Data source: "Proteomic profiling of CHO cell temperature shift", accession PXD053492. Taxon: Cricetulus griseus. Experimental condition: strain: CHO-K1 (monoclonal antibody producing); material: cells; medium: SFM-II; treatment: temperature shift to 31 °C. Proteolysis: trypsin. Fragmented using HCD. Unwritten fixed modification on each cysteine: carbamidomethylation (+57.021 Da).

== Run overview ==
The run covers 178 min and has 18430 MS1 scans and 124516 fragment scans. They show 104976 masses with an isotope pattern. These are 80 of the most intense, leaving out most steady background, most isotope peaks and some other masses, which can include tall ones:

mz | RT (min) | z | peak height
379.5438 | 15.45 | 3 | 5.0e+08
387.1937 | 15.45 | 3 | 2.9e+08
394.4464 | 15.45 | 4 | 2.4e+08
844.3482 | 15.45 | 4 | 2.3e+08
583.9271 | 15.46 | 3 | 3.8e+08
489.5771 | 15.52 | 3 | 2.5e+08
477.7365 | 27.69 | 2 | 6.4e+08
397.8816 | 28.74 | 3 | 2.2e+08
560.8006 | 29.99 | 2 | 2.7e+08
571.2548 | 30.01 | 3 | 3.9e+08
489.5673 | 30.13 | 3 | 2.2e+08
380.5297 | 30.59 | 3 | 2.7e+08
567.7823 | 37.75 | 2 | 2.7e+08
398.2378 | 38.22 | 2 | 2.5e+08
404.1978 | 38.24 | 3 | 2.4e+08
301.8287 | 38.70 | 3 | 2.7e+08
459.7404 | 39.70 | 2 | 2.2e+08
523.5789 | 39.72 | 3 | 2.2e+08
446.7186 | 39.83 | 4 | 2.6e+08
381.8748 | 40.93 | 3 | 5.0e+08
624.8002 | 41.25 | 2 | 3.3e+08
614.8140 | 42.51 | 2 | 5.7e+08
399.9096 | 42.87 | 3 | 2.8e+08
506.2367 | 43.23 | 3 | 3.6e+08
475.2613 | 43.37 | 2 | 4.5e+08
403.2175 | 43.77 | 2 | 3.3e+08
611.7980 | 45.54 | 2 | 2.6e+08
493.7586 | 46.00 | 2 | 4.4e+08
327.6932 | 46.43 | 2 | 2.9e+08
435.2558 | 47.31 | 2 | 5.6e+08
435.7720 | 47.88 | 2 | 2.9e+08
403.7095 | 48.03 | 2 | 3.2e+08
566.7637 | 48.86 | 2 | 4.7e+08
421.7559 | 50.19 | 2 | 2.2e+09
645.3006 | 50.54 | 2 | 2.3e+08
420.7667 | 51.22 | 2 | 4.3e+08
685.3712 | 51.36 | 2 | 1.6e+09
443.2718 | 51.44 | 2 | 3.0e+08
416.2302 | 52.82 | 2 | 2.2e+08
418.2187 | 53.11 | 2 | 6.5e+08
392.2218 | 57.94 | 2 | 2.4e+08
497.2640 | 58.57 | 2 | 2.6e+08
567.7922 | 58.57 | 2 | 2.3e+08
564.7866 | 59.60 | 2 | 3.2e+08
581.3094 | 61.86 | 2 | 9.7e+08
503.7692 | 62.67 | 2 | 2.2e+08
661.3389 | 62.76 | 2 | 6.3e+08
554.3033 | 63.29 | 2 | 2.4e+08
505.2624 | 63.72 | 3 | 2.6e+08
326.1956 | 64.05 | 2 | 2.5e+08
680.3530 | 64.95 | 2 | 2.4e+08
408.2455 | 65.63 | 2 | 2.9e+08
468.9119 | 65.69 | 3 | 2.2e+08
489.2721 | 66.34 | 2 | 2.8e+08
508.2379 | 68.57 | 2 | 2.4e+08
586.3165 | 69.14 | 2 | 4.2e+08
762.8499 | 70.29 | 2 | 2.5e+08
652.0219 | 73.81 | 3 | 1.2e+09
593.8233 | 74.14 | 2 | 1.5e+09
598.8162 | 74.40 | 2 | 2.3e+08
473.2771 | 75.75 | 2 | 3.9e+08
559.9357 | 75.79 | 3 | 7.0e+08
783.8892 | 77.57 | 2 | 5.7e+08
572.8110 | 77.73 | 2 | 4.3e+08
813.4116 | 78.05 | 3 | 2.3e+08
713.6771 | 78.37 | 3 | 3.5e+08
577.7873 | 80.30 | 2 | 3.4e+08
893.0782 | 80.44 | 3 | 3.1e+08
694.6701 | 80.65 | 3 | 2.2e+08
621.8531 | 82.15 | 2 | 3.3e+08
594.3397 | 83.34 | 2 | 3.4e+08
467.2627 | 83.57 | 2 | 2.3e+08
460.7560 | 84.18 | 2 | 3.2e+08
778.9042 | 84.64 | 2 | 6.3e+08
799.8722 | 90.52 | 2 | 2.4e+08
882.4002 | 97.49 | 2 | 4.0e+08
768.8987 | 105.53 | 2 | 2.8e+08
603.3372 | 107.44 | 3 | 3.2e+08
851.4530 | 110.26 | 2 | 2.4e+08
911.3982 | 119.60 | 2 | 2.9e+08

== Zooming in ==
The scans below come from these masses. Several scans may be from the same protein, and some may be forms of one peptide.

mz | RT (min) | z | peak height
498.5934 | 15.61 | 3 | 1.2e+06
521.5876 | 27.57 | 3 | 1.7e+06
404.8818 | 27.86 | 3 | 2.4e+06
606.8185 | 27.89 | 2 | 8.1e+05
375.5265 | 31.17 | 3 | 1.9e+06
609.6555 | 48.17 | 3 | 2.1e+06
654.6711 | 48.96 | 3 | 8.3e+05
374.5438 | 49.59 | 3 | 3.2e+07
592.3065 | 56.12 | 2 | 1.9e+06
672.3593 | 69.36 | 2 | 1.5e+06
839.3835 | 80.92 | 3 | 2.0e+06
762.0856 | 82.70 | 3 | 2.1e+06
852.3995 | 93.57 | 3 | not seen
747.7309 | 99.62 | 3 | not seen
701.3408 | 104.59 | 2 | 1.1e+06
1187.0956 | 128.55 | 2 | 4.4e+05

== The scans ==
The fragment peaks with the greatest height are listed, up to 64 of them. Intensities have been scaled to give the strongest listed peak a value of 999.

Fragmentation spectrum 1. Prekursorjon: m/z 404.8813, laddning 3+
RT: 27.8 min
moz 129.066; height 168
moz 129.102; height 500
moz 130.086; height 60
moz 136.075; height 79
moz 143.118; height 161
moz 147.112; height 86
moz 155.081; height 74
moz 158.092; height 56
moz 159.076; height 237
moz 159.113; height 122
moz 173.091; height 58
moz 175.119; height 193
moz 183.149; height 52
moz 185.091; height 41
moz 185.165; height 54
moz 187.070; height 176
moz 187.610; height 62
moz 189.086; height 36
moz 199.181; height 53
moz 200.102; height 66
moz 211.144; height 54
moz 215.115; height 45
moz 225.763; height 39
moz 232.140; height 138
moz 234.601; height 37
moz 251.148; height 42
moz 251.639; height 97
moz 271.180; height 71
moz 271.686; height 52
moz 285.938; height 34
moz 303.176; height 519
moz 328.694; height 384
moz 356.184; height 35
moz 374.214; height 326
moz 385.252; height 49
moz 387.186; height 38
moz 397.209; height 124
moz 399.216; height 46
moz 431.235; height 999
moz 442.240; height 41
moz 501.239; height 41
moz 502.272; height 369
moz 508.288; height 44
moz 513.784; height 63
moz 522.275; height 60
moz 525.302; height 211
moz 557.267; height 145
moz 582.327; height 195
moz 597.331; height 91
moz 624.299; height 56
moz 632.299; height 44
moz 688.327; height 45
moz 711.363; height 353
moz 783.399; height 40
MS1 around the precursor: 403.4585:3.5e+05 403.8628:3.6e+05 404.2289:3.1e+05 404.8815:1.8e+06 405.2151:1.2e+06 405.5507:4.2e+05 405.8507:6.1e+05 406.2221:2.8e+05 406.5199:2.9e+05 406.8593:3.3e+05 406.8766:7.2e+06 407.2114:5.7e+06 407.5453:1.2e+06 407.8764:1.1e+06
Fragment assignments: AG internal 129.066 | y1-NH3 158.092 | a2 159.076 | y1 175.119 | PL-CO internal 183.149 | b2 187.070 | y4++ 187.610 | AGA internal 200.102 | PL internal 211.144 | y2-NH3 215.115 | y2 232.140 | y6++ 251.639 | y3 303.176 | b7++ 356.184 | y4 374.214 | PLGE internal 397.209 | y5 431.235 | y6 502.272 | y11++ 513.784 | b5 525.302 | b6 582.327 | b7 711.363
Potential peptides:
  DAKPLGEAGAAGR	almost certain
Protein: Induced myeloid leukemia cell differentiation protein Mcl-1 homolog (Mcl1, A0A8C2MG79)

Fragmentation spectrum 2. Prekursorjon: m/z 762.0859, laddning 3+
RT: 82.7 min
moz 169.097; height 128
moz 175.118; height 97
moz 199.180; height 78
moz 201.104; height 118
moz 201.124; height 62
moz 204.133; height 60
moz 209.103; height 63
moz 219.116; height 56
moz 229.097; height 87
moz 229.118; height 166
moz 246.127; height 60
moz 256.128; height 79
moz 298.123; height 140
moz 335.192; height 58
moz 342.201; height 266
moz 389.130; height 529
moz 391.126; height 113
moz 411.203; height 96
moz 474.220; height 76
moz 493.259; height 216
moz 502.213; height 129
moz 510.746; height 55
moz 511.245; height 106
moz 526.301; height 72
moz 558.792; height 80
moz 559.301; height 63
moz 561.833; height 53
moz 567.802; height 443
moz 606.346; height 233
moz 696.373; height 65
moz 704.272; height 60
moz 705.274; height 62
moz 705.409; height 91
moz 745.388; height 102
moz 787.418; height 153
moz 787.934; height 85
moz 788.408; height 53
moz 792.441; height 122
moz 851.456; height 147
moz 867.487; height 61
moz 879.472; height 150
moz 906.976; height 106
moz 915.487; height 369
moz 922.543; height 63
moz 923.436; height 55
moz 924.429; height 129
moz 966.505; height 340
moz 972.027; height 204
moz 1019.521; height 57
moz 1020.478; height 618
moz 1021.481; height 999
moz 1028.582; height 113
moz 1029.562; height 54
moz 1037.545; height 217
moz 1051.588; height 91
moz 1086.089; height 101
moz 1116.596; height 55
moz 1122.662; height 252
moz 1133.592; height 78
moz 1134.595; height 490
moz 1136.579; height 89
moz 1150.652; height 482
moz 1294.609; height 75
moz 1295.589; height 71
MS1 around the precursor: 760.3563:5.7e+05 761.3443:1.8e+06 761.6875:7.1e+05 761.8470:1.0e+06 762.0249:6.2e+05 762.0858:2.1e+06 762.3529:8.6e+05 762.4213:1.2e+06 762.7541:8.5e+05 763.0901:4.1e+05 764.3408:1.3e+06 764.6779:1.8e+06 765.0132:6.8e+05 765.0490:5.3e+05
Fragment assignments: PA internal 169.097 | a2 201.124 | b2 229.118 | PAS internal 256.128 | y3 335.192 | b3 342.201 | y5 493.259 | b9++ 526.301 | y12-H2O++ 558.792 | y12++ 567.802 | y6 606.346 | y7 705.409 | y16++ 787.418 | y8 792.441 | y17++ 851.456 | y9 879.472 | y18-NH3++ 906.976 | y18++ 915.487 | y10 966.505 | y19++ 972.027 | y11-H2O 1019.521 | y20++ 1028.582 | y11 1037.545 | b9 1051.588 | y21++ 1086.089 | y12-H2O 1116.596 | a10 1122.662 | y12 1134.595 | b10 1150.652
Potential peptides:
  LDLLQQRPSVPASSSVLGTTSK	almost certain
Protein: E3 ubiquitin-protein ligase CBL (Cbl, A0A8C2QLG7)

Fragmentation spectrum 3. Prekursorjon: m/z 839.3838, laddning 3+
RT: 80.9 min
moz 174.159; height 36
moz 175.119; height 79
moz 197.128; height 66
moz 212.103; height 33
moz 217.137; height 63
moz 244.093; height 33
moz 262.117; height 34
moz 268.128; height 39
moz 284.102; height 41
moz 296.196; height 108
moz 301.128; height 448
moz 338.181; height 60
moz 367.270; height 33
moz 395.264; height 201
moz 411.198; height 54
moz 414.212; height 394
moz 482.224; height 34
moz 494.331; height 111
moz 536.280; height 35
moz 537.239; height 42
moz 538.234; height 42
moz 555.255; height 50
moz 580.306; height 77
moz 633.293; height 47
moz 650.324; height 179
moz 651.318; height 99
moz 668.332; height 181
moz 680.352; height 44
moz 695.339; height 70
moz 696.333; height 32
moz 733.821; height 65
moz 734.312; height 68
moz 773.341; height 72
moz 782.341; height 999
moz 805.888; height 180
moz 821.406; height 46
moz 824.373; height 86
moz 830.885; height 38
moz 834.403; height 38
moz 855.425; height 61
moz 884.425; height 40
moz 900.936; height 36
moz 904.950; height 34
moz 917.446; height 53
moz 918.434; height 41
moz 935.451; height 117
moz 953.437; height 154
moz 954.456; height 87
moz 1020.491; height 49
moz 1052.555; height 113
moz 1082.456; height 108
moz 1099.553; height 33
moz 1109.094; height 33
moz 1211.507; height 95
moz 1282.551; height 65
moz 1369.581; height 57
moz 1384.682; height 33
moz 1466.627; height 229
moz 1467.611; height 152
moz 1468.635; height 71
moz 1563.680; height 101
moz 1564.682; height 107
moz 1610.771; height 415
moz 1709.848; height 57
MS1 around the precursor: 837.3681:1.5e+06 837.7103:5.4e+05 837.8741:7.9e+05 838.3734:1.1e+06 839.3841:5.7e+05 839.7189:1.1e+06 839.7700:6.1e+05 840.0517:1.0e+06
Fragment assignments: y1 175.119 | b2 212.103 | y2 338.181 | b5 411.198 | PPSAE internal 482.224 | b7-H2O 537.239 | b7-NH3 538.234 | b7 555.255 | y4 580.306 | b8-H2O 650.324 | b8-NH3 651.318 | b8 668.332 | y5 695.339 | y12++ 733.821 | y13-H2O++ 773.341 | y13++ 782.341 | y6 824.373 | b10-H2O 834.403 | b11-H2O 935.451 | y7 953.437 | y8 1082.456 | y9 1211.507 | y10 1282.551 | y11 1369.581 | y12 1466.627 | y13 1563.680 | y13 iso1 1564.682
Potential peptides:
  NPGAAGSLPSTPPSAEEEEDELYR	almost certain
Protein: Induced myeloid leukemia cell differentiation protein Mcl-1 homolog (Mcl1, A0A8C2MG79)

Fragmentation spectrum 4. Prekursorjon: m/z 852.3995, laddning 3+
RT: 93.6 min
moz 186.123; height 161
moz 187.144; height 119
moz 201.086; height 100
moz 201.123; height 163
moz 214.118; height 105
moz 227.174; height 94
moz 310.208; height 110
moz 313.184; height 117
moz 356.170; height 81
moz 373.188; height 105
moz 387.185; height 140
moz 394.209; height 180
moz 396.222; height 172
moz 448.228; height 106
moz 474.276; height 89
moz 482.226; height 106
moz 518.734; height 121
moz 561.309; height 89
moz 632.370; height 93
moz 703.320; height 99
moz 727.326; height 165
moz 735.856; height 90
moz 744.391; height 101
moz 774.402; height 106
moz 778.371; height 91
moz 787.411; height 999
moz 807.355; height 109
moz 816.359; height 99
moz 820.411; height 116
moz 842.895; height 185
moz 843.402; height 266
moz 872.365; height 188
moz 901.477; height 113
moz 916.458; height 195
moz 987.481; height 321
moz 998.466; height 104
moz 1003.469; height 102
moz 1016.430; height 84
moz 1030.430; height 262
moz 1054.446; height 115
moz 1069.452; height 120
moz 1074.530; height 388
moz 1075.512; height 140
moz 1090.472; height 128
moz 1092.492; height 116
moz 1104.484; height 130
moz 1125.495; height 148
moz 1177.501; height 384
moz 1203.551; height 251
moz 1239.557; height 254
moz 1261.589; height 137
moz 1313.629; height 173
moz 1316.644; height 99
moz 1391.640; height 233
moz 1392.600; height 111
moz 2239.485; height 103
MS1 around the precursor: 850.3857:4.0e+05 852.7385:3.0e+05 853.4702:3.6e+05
Fragment assignments: y6++ 394.209 | b4 396.222 | y3 448.228 | y4 561.309 | b7 727.326 | y6 787.411 | b8-NH3 807.355 | y7 916.458 | y8 987.481 | b10 1054.446 | y9 1074.530 | b11 1125.495 | y10 1203.551 | b12 1239.557 | y11 1316.644
Potential peptides:
  LGPQESDPTEANLESAEPELCIR	almost certain
Protein: Adenylosuccinate synthetase (H671_5g14819, A0A061HZ00)

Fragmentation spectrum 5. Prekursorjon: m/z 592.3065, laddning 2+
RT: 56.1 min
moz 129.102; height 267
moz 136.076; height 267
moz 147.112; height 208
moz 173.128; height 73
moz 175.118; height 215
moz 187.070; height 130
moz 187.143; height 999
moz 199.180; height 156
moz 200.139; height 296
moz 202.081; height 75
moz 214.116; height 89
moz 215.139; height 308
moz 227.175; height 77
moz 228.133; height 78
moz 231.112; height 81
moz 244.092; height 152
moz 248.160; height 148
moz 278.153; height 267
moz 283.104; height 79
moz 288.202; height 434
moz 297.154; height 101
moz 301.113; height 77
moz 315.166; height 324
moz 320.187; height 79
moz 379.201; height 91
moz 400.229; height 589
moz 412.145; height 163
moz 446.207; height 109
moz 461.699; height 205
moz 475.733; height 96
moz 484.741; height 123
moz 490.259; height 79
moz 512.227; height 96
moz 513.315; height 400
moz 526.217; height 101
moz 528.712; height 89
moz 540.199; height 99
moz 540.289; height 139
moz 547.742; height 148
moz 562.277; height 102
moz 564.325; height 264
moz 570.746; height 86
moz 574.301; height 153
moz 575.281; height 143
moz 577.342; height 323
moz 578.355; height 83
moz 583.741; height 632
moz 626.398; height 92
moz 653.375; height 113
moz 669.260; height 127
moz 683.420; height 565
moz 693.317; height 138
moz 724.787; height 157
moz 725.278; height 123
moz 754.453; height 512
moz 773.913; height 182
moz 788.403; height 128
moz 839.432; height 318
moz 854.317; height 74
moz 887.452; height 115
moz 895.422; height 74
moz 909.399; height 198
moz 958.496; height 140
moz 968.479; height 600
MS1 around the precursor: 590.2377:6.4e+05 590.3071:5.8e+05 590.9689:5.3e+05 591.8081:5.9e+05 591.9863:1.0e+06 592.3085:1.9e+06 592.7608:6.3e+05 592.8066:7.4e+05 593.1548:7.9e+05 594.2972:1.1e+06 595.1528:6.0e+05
Fragment assignments: y1 175.118 | b2 187.070 | b3 244.092 | b4-H2O 283.104 | b4 301.113 | y4 400.229 | b5-H2O 412.145 | y5 513.315 | b7-H2O 540.199 | y6 626.398 | y7 683.420 | y8 754.453
Potential peptides:
  EGGGEAGLLPGAR	almost certain
Protein: Induced myeloid leukemia cell differentiation protein Mcl-1 homolog (Mcl1, A0A8C2MG79)
Apparently also in the isolation window: TLEGELHDLR, 2+, precursor 591.81. Ions: b2 215.139 | y2 288.202 | y4 540.289 | y5 653.375 | y7 839.432 | y8 968.479

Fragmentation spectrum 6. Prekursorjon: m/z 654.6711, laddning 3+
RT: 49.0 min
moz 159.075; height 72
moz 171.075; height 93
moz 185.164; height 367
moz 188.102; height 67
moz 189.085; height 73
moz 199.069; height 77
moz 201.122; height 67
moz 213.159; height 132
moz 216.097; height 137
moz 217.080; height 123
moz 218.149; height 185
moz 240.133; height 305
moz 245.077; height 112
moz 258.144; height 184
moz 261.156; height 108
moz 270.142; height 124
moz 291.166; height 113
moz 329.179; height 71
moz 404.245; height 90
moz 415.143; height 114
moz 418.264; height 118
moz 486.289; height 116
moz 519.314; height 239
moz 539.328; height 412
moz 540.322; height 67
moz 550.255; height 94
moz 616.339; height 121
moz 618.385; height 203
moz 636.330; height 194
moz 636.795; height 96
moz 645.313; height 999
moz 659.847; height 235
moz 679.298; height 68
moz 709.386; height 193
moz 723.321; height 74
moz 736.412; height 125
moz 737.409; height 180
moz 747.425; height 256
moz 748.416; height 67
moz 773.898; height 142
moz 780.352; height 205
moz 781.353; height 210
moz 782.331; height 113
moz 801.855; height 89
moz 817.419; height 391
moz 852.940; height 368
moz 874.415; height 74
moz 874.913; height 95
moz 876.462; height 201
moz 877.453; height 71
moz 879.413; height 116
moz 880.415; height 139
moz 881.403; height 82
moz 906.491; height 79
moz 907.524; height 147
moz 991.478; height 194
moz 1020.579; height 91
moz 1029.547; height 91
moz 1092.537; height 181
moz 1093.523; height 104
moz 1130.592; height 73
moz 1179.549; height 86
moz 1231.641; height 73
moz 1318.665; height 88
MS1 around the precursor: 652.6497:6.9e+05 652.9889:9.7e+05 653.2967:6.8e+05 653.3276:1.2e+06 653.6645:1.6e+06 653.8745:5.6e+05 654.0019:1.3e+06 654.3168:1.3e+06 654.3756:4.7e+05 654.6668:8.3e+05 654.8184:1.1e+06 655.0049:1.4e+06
Fragment assignments: b2 159.075 | b3-H2O 240.133 | b3 258.144 | b4 329.179 | y5 539.328 | y12++ 616.339 | y13++ 659.847 | y14++ 709.386 | y15++ 773.898 | y16++ 817.419 | y17++ 852.940 | y12 1231.641
Potential peptides:
  ASVASEVSTTSSTSKPPIGR	highly likely
Protein: Centrosomal protein of 170 kDa (I79_005983, G3H6L8)

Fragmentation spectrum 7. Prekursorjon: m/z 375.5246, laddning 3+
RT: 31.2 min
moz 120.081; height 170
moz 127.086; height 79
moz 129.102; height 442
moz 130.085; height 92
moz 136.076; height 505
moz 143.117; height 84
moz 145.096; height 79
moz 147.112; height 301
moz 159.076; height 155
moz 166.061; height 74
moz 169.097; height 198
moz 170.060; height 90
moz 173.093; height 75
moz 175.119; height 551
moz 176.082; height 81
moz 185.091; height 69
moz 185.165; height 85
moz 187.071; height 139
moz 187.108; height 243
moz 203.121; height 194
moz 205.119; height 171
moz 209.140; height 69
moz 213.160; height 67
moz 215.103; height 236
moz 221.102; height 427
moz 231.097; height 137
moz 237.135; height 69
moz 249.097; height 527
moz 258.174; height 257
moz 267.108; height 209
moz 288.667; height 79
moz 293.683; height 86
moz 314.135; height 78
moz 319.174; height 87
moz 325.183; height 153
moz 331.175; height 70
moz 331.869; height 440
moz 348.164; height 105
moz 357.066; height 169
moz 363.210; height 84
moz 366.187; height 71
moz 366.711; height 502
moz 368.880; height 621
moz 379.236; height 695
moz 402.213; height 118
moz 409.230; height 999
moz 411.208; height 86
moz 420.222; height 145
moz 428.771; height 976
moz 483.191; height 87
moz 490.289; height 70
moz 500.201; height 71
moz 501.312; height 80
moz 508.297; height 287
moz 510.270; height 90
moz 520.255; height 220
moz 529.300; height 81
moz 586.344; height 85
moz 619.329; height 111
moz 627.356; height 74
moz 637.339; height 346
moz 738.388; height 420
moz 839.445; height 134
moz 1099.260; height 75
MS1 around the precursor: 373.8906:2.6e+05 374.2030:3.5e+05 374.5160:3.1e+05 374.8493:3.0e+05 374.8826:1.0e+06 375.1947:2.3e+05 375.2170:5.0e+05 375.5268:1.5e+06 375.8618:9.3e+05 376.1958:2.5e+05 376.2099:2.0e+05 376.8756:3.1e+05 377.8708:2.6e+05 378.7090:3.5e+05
Fragment assignments: y1 175.119 | a2 187.108 | y3++ 205.119 | b2 215.103 | y5++ 319.174 | y3 409.230 | y7++ 420.222 | y4-H2O 490.289 | y4 508.297 | y5-H2O 619.329 | y5 637.339 | y6 738.388
Potential peptides:
  VDATTEVPHR	almost certain
Protein: Centrosomal protein of 170 kDa (I79_005983, G3H6L8)

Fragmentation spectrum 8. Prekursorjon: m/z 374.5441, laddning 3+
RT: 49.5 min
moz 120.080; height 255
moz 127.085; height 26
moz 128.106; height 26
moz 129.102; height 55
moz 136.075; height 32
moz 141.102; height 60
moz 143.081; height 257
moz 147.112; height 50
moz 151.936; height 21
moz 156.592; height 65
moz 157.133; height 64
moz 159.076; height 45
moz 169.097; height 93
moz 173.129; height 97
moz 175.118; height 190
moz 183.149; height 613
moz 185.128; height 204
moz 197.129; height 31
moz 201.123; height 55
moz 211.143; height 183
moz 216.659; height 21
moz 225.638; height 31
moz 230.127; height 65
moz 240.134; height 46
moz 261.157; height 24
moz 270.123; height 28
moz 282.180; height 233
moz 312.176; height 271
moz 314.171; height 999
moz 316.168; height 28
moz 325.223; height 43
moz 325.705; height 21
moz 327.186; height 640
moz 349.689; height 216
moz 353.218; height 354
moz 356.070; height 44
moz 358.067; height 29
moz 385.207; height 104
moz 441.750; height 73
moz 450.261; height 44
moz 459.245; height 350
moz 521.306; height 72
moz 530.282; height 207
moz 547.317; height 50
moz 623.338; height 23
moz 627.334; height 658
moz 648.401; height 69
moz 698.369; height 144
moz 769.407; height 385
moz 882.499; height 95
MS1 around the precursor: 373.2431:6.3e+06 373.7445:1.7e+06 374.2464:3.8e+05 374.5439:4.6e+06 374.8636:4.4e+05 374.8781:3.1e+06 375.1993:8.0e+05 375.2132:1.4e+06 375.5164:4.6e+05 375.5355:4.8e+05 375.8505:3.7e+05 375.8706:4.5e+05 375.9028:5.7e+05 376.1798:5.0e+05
Fragment assignments: y1-H2O 129.102 | b2 143.081 | y1 147.112 | y2-NH3 201.123 | b3 240.134 | a4 325.223 | y11+++ 327.186 | b4 353.218 | y9++ 385.207 | y10++ 441.750 | y9 769.407 | y10 882.499
Potential peptides:
  AAPLPGPTAAGAK	more likely than not
Protein: G patch domain-containing protein 2 isoform X11 (Gpatch2, A0A9J7JJV2), if the peptide is right

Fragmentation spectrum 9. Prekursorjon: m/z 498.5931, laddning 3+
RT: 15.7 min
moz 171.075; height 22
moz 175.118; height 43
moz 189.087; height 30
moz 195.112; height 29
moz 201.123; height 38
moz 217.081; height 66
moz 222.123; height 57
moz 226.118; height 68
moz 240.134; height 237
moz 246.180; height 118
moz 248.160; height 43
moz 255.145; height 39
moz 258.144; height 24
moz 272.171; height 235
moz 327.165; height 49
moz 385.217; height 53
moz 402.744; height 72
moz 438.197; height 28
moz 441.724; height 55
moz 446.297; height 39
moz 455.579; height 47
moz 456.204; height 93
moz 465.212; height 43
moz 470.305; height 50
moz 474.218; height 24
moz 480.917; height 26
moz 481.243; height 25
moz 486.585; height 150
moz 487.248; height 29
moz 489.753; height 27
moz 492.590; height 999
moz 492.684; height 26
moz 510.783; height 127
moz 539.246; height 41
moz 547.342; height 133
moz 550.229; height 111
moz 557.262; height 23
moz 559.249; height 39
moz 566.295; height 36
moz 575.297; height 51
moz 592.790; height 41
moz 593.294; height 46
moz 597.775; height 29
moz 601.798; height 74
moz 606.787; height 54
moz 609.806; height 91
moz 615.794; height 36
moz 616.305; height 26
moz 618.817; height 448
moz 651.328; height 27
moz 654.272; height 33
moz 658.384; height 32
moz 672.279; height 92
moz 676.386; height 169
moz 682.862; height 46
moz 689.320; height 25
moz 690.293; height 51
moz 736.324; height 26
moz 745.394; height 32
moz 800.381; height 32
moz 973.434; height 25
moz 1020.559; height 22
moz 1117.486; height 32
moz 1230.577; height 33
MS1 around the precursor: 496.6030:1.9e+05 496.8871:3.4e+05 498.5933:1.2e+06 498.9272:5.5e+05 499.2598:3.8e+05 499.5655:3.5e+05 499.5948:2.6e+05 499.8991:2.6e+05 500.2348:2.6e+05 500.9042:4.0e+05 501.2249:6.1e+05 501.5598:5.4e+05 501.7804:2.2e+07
Fragment assignments: TS-H2O internal 171.075 | TS internal 189.087 | SL internal 201.123 | SE internal 217.081 | b2-H2O 240.134 | y2 246.180 | b2 258.144 | b3-H2O 327.165 | y7++ 402.744 | y4 446.297 | y12+++ 455.579 | b4-H2O 456.204 | b8-H2O++ 465.212 | b4 474.218 | parent-H2O+++ 492.590 | y9++ 510.783 | y5 547.342 | b10-H2O++ 559.249 | y10-H2O++ 566.295 | y10++ 575.297 | y11-H2O++ 609.806 | b11-H2O++ 615.794 | y11++ 618.817 | b6-H2O 672.279 | y6 676.386 | y12++ 682.862 | b6 690.293 | b7-H2O 800.381 | y9 1020.559 | b11-H2O 1230.577
Potential peptides:
  EKSETDKETSLVK	almost certain
Protein: Centrosomal protein of 170 kDa (I79_005983, G3H6L8)

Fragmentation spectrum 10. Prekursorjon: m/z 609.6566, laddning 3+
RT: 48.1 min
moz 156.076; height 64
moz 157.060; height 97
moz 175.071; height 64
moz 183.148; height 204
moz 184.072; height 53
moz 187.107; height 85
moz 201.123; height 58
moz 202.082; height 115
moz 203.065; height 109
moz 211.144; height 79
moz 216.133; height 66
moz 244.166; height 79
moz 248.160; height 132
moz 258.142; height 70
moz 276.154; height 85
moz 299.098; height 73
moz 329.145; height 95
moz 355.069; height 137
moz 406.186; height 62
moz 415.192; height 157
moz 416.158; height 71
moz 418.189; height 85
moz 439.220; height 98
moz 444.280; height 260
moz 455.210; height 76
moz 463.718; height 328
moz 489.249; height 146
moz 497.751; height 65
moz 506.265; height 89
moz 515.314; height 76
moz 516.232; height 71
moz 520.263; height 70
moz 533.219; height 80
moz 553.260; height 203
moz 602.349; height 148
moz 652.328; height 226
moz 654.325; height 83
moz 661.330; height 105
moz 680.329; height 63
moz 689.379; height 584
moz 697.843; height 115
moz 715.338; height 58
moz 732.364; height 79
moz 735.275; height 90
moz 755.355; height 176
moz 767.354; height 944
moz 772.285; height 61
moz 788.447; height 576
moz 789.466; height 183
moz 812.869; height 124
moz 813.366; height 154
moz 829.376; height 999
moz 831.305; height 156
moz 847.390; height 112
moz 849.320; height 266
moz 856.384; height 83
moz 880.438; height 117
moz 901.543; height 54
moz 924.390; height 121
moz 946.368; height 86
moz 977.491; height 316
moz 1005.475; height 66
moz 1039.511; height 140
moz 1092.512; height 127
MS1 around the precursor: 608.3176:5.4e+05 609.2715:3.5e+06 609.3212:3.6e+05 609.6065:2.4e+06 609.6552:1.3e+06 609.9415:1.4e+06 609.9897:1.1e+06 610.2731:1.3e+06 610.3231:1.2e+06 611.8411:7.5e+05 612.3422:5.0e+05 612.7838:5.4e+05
Fragment assignments: y2 248.160 | b8-H2O++ 406.186 | b8++ 415.192 | y4 444.280 | b9-NH3++ 455.210 | b9++ 463.718 | y5 515.314 | b10++ 520.263 | y6 602.349 | y7 689.379 | b7 715.338 | b15-NH3++ 732.364 | y8 788.447 | b8 829.376 | y9 901.543 | b10 1039.511
Potential peptides:
  ATSRPDSNPLVSSAPVTK	almost certain
Protein: Treacle protein isoform X2 (Tcof1, A0A9J7GTW8)

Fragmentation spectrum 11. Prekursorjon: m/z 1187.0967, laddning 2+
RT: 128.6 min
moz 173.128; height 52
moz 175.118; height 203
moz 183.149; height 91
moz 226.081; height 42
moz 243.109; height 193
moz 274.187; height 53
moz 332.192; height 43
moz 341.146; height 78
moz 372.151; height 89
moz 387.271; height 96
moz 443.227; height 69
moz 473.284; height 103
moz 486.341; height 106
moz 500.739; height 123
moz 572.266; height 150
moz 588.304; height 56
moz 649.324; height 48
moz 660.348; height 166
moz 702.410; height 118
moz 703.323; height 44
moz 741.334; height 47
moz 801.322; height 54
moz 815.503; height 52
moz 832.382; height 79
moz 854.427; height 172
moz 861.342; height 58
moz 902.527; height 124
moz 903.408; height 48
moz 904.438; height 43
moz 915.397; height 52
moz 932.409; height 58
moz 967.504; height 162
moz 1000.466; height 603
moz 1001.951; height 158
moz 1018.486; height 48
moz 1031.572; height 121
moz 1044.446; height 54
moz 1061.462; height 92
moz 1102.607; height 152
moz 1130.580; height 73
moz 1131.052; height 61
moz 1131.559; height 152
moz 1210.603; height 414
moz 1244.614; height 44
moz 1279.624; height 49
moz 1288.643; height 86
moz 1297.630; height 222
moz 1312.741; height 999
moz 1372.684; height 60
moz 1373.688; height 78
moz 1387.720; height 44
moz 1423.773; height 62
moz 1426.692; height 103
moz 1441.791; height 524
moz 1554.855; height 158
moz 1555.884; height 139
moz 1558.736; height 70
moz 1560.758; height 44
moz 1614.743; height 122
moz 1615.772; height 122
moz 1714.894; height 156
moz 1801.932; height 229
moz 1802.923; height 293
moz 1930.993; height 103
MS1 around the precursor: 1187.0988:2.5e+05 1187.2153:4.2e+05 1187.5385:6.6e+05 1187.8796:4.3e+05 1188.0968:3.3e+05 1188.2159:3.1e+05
Fragment assignments: a2 173.128 | y1 175.118 | NQ internal 243.109 | y2 274.187 | NQE internal 372.151 | y3 387.271 | b4 443.227 | y4 486.341 | b5 572.266 | y6 702.410 | b7-H2O 801.322 | y7 815.503 | y8 902.527 | b8-NH3 915.397 | b8 932.409 | y9 1031.572 | b9-NH3 1044.446 | b9 1061.462 | y10 1102.607 | y12 1312.741 | y13-H2O 1423.773 | y13 1441.791 | y14 1554.855 | b14 1558.736 | y15 1714.894 | y16 1801.932 | y16 iso1 1802.923 | y17 1930.993
Potential peptides:
  SINQESCIEPLAESITDVLVR	almost certain
Protein: Induced myeloid leukemia cell differentiation protein Mcl-1 homolog (Mcl1, A0A8C2MG79)
Apparently also in the isolation window: IPQDSIAEIYNQWEEQGMESPLPAEDDNAIR, 3+, precursor 1186.87. Ions: y4 473.284 | y5 588.304 | y7 832.382 | b8 854.427 | b9 967.504 | y9 1000.466 | y11 1210.603 | b11 1244.614 | y12 1297.630 | y15 1614.743

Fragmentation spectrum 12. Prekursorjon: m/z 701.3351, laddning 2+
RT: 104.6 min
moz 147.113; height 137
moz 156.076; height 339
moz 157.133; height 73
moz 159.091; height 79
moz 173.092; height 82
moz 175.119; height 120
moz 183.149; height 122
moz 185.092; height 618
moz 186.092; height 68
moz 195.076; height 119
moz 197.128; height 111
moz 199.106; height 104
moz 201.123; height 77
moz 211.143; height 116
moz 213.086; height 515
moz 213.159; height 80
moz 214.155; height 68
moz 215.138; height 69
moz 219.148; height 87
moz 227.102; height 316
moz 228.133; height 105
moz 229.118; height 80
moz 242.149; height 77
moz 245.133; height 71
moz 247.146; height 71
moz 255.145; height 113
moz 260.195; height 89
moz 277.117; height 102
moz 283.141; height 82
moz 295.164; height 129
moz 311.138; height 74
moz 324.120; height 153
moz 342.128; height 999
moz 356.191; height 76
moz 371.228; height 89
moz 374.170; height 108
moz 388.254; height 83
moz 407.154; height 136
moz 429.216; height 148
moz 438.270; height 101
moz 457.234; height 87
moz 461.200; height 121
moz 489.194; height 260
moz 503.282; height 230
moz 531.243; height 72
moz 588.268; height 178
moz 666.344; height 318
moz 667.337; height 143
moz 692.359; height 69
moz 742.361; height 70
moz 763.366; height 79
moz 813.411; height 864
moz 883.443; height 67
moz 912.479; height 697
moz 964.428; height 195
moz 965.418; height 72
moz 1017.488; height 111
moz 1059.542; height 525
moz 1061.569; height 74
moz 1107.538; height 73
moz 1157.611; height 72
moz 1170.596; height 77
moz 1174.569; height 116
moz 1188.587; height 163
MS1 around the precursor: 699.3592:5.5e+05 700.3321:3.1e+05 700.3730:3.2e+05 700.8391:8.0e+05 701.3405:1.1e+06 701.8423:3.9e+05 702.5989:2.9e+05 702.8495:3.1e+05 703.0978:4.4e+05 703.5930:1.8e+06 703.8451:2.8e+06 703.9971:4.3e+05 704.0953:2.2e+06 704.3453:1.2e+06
Fragment assignments: none
Potential peptides: no confident match
Part of the spectrum fits: DPEFVFYDQLK, 2+, precursor 700.84. Ions: y1 147.113 | b2 213.086 | y2 260.195 | b3 342.128 | y3 388.254 | b4 489.194 | y4 503.282 | b5 588.268 | y5 666.344 | y6 813.411 | y7 912.479 | y9 1188.587

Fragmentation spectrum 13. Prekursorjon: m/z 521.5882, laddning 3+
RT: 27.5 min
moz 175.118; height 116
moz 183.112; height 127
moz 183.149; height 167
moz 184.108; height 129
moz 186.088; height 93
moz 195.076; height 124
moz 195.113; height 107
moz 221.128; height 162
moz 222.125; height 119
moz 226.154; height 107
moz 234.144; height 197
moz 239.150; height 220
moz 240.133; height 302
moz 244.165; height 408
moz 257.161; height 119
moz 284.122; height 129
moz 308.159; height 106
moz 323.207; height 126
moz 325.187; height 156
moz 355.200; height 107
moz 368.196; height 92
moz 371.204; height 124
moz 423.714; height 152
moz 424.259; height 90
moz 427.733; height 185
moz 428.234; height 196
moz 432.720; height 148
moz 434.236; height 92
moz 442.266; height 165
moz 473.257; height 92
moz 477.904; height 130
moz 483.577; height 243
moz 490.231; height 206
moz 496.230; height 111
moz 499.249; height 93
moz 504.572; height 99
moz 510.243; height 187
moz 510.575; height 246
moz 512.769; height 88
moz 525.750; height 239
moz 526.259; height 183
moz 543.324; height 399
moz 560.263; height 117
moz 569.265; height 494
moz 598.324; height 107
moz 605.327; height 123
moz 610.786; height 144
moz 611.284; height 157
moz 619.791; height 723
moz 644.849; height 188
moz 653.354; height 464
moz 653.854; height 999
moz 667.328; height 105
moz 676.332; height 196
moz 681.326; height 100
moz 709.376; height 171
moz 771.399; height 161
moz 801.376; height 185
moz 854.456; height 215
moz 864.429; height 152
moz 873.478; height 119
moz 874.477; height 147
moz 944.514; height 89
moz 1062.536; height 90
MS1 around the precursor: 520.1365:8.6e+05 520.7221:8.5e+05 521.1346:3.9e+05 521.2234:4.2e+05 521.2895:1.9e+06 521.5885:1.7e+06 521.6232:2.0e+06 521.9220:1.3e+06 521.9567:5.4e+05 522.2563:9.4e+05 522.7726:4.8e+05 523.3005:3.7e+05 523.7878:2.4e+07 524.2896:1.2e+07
Fragment assignments: a2 184.108 | b2-NH3 195.076 | y2 234.144 | b3-NH3 308.159 | b3 325.187 | y6++ 368.196 | y3 371.204 | y7-H2O++ 423.714 | y7++ 432.720 | y13+++ 483.577 | y8++ 490.231 | y9++ 525.750 | y10-H2O++ 560.263 | y10++ 569.265 | y5 598.324 | y11-H2O++ 610.786 | y11-NH3++ 611.284 | y11++ 619.791 | y12-H2O++ 667.328 | y12++ 676.332 | b7-H2O 681.326 | y7 864.429
Potential peptides:
  NPLTSADEHNIHSK	almost certain
Protein: Centrosomal protein of 170 kDa (I79_005983, G3H6L8)

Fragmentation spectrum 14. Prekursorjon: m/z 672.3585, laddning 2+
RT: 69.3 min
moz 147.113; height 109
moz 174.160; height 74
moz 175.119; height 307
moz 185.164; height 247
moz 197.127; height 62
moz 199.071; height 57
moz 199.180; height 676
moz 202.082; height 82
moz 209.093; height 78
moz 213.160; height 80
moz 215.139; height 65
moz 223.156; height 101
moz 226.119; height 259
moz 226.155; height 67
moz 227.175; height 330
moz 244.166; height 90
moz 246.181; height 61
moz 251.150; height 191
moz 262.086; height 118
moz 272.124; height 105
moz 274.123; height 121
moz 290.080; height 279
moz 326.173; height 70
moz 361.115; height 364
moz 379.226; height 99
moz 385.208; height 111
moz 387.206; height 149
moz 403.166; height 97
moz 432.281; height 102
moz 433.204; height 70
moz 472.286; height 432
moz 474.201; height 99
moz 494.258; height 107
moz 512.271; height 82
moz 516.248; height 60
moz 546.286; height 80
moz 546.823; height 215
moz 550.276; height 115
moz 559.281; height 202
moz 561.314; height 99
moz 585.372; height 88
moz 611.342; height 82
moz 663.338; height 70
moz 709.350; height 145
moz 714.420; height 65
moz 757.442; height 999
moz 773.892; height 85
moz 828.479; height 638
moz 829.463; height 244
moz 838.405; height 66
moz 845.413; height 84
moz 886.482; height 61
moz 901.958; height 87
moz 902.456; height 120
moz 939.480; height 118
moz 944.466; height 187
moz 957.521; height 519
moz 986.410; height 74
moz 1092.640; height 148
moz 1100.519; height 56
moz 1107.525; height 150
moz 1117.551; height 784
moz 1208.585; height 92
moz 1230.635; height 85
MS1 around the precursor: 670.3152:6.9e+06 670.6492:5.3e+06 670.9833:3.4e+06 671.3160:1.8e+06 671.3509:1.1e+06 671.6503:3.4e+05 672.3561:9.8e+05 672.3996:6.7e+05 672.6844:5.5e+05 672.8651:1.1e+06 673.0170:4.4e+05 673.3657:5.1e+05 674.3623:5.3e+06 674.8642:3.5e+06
Fragment assignments: y1 147.113 | PV internal 197.127 | a2 199.180 | b2 227.175 | y2 246.181 | CE-CO internal 262.086 | LC internal 274.123 | CE internal 290.080 | PVE internal 326.173 | CEA internal 361.115 | y7++ 379.226 | b3 387.206 | LCE internal 403.166 | y4 432.281 | LCEA internal 474.201 | PVESV internal 512.271 | b4 516.248 | y10-H2O++ 550.276 | y10++ 559.281 | PVESVV internal 611.342 | y7 757.442 | y8 828.479 | y9 957.521 | y10-NH3 1100.519 | y10 1117.551 | y11 1230.635
Potential peptides:
  ILCEAPVESVVK	highly likely
Protein: Aspartate--tRNA ligase, mitochondrial (Dars2, G3GZL2)

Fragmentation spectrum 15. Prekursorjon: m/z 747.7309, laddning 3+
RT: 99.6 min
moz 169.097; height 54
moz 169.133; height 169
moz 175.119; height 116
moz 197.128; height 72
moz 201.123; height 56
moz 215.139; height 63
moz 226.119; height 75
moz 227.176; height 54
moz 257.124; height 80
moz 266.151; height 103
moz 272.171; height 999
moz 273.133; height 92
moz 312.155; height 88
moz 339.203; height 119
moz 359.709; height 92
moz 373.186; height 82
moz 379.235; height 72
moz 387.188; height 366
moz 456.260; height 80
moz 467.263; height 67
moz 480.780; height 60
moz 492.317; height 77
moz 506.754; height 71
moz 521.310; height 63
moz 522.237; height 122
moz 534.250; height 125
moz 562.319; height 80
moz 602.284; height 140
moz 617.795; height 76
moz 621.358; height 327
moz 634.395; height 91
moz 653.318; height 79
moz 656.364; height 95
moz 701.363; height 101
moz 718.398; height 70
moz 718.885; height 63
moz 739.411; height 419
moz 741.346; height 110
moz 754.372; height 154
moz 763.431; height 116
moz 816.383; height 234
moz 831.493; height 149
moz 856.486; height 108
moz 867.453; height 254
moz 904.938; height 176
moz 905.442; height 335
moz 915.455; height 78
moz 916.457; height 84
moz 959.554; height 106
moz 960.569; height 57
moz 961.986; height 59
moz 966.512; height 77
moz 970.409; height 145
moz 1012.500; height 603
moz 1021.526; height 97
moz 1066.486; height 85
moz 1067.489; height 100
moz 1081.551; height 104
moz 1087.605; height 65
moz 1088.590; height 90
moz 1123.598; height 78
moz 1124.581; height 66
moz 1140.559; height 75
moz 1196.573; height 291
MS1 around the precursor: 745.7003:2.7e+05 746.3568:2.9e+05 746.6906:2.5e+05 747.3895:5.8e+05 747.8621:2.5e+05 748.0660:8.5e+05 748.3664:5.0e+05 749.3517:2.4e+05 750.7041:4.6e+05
Fragment assignments: y1 175.119 | APP internal 266.151 | y2 272.171 | PVD internal 312.155 | PLQ internal 339.203 | PPAL internal 379.235 | PLQQ internal 467.263 | PPALL internal 492.317 | y9++ 506.754 | b6 521.310 | y5 602.284 | PPALLE internal 621.358 | b7 634.395 | y6 701.363 | b8 763.431 | y7 816.383 | y8 915.455 | y8 iso1 916.457 | y9 1012.500 | y10 1140.559
Potential peptides:
  AAPPALLEPLQQPVDVSQDPR	almost certain
Protein: Mediator of RNA polymerase II transcription subunit 25 (Med25, A0A9J7G4X6)

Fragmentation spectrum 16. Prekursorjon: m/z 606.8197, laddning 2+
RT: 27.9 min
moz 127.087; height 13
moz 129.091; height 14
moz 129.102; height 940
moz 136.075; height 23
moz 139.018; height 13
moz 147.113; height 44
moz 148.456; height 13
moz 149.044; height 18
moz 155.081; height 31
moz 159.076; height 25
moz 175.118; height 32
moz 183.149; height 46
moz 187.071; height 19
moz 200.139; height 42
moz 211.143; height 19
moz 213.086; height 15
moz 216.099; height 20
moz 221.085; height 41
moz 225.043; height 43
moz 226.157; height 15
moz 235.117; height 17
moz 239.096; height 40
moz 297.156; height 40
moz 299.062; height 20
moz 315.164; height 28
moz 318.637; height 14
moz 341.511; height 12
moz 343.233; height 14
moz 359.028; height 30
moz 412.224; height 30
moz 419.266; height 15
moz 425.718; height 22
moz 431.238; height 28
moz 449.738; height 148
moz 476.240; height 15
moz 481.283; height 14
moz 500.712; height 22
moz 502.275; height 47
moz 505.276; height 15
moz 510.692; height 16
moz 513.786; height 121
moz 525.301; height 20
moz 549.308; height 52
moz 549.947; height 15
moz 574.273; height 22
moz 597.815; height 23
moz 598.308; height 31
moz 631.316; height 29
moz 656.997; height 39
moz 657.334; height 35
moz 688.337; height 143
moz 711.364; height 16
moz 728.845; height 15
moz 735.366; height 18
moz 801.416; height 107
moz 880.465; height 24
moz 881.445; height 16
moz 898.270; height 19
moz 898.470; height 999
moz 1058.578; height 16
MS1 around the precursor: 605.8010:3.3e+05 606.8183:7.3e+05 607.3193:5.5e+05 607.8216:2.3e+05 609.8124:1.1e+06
The same neutral mass as scan 1, in a different charge state and at about the same time. Shared peaks include scan 1's b2, b5, b7, y1, y5, y6 and y11++.
Fragment assignments: a2 159.076 | y1 175.118 | PL-CO internal 183.149 | b2 187.071 | AK internal 200.139 | PL internal 211.143 | b3-H2O 297.156 | b3 315.164 | b4 412.224 | y5 431.238 | y10++ 449.738 | y6 502.275 | y11-NH3++ 505.276 | y11++ 513.786 | b5 525.301 | y12++ 549.308 | parent-H2O++ 597.815 | parent-NH3++ 598.308 | y7 631.316 | y8 688.337 | b7 711.364 | y9 801.416 | y10-H2O 880.465 | y10-NH3 881.445 | y10 898.470
Potential peptides:
  DAKPLGEAGAAGR	almost certain
Protein: Induced myeloid leukemia cell differentiation protein Mcl-1 homolog (Mcl1, A0A8C2MG79)

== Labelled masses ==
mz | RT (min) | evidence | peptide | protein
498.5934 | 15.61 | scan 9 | EKSETDKETSLVK | Centrosomal protein of 170 kDa (G3H6L8)
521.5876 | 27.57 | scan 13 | NPLTSADEHNIHSK | Centrosomal protein of 170 kDa (G3H6L8)
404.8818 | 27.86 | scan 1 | DAKPLGEAGAAGR | Mcl1
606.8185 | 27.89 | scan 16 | DAKPLGEAGAAGR | Mcl1
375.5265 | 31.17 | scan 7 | VDATTEVPHR | Centrosomal protein of 170 kDa (G3H6L8)
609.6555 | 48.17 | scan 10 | ATSRPDSNPLVSSAPVTK | Tcof1
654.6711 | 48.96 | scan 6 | ASVASEVSTTSSTSKPPIGR | Centrosomal protein of 170 kDa (G3H6L8)
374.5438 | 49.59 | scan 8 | AAPLPGPTAAGAK (uncertain) | Gpatch2, if the peptide is right
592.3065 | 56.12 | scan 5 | EGGGEAGLLPGAR | Mcl1
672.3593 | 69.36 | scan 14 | ILCEAPVESVVK | Dars2
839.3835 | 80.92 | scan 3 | NPGAAGSLPSTPPSAEEEEDELYR | Mcl1
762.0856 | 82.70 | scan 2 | LDLLQQRPSVPASSSVLGTTSK | Cbl
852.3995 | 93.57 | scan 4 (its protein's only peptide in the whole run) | LGPQESDPTEANLESAEPELCIR | Adenylosuccinate synthetase (A0A061HZ00) (rests on one peptide)
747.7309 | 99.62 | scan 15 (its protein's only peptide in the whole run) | AAPPALLEPLQQPVDVSQDPR | Med25 (rests on one peptide)
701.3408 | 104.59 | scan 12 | not assigned | -
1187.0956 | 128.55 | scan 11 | SINQESCIEPLAESITDVLVR | Mcl1

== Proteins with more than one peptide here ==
- Scans 1, 3, 5, 11 and 16: 4 peptides of Induced myeloid leukemia cell differentiation protein Mcl-1 homolog (Mcl1, A0A8C2MG79). These scans cover residues 43-55, 143-166, 185-197 and 270-290 of its 340 residues.
- Scans 6, 7, 9 and 13: 4 peptides of Centrosomal protein of 170 kDa (I79_005983, G3H6L8). These scans cover residues 143-152, 786-798, 1108-1121 and 1176-1195 of its 1638 residues.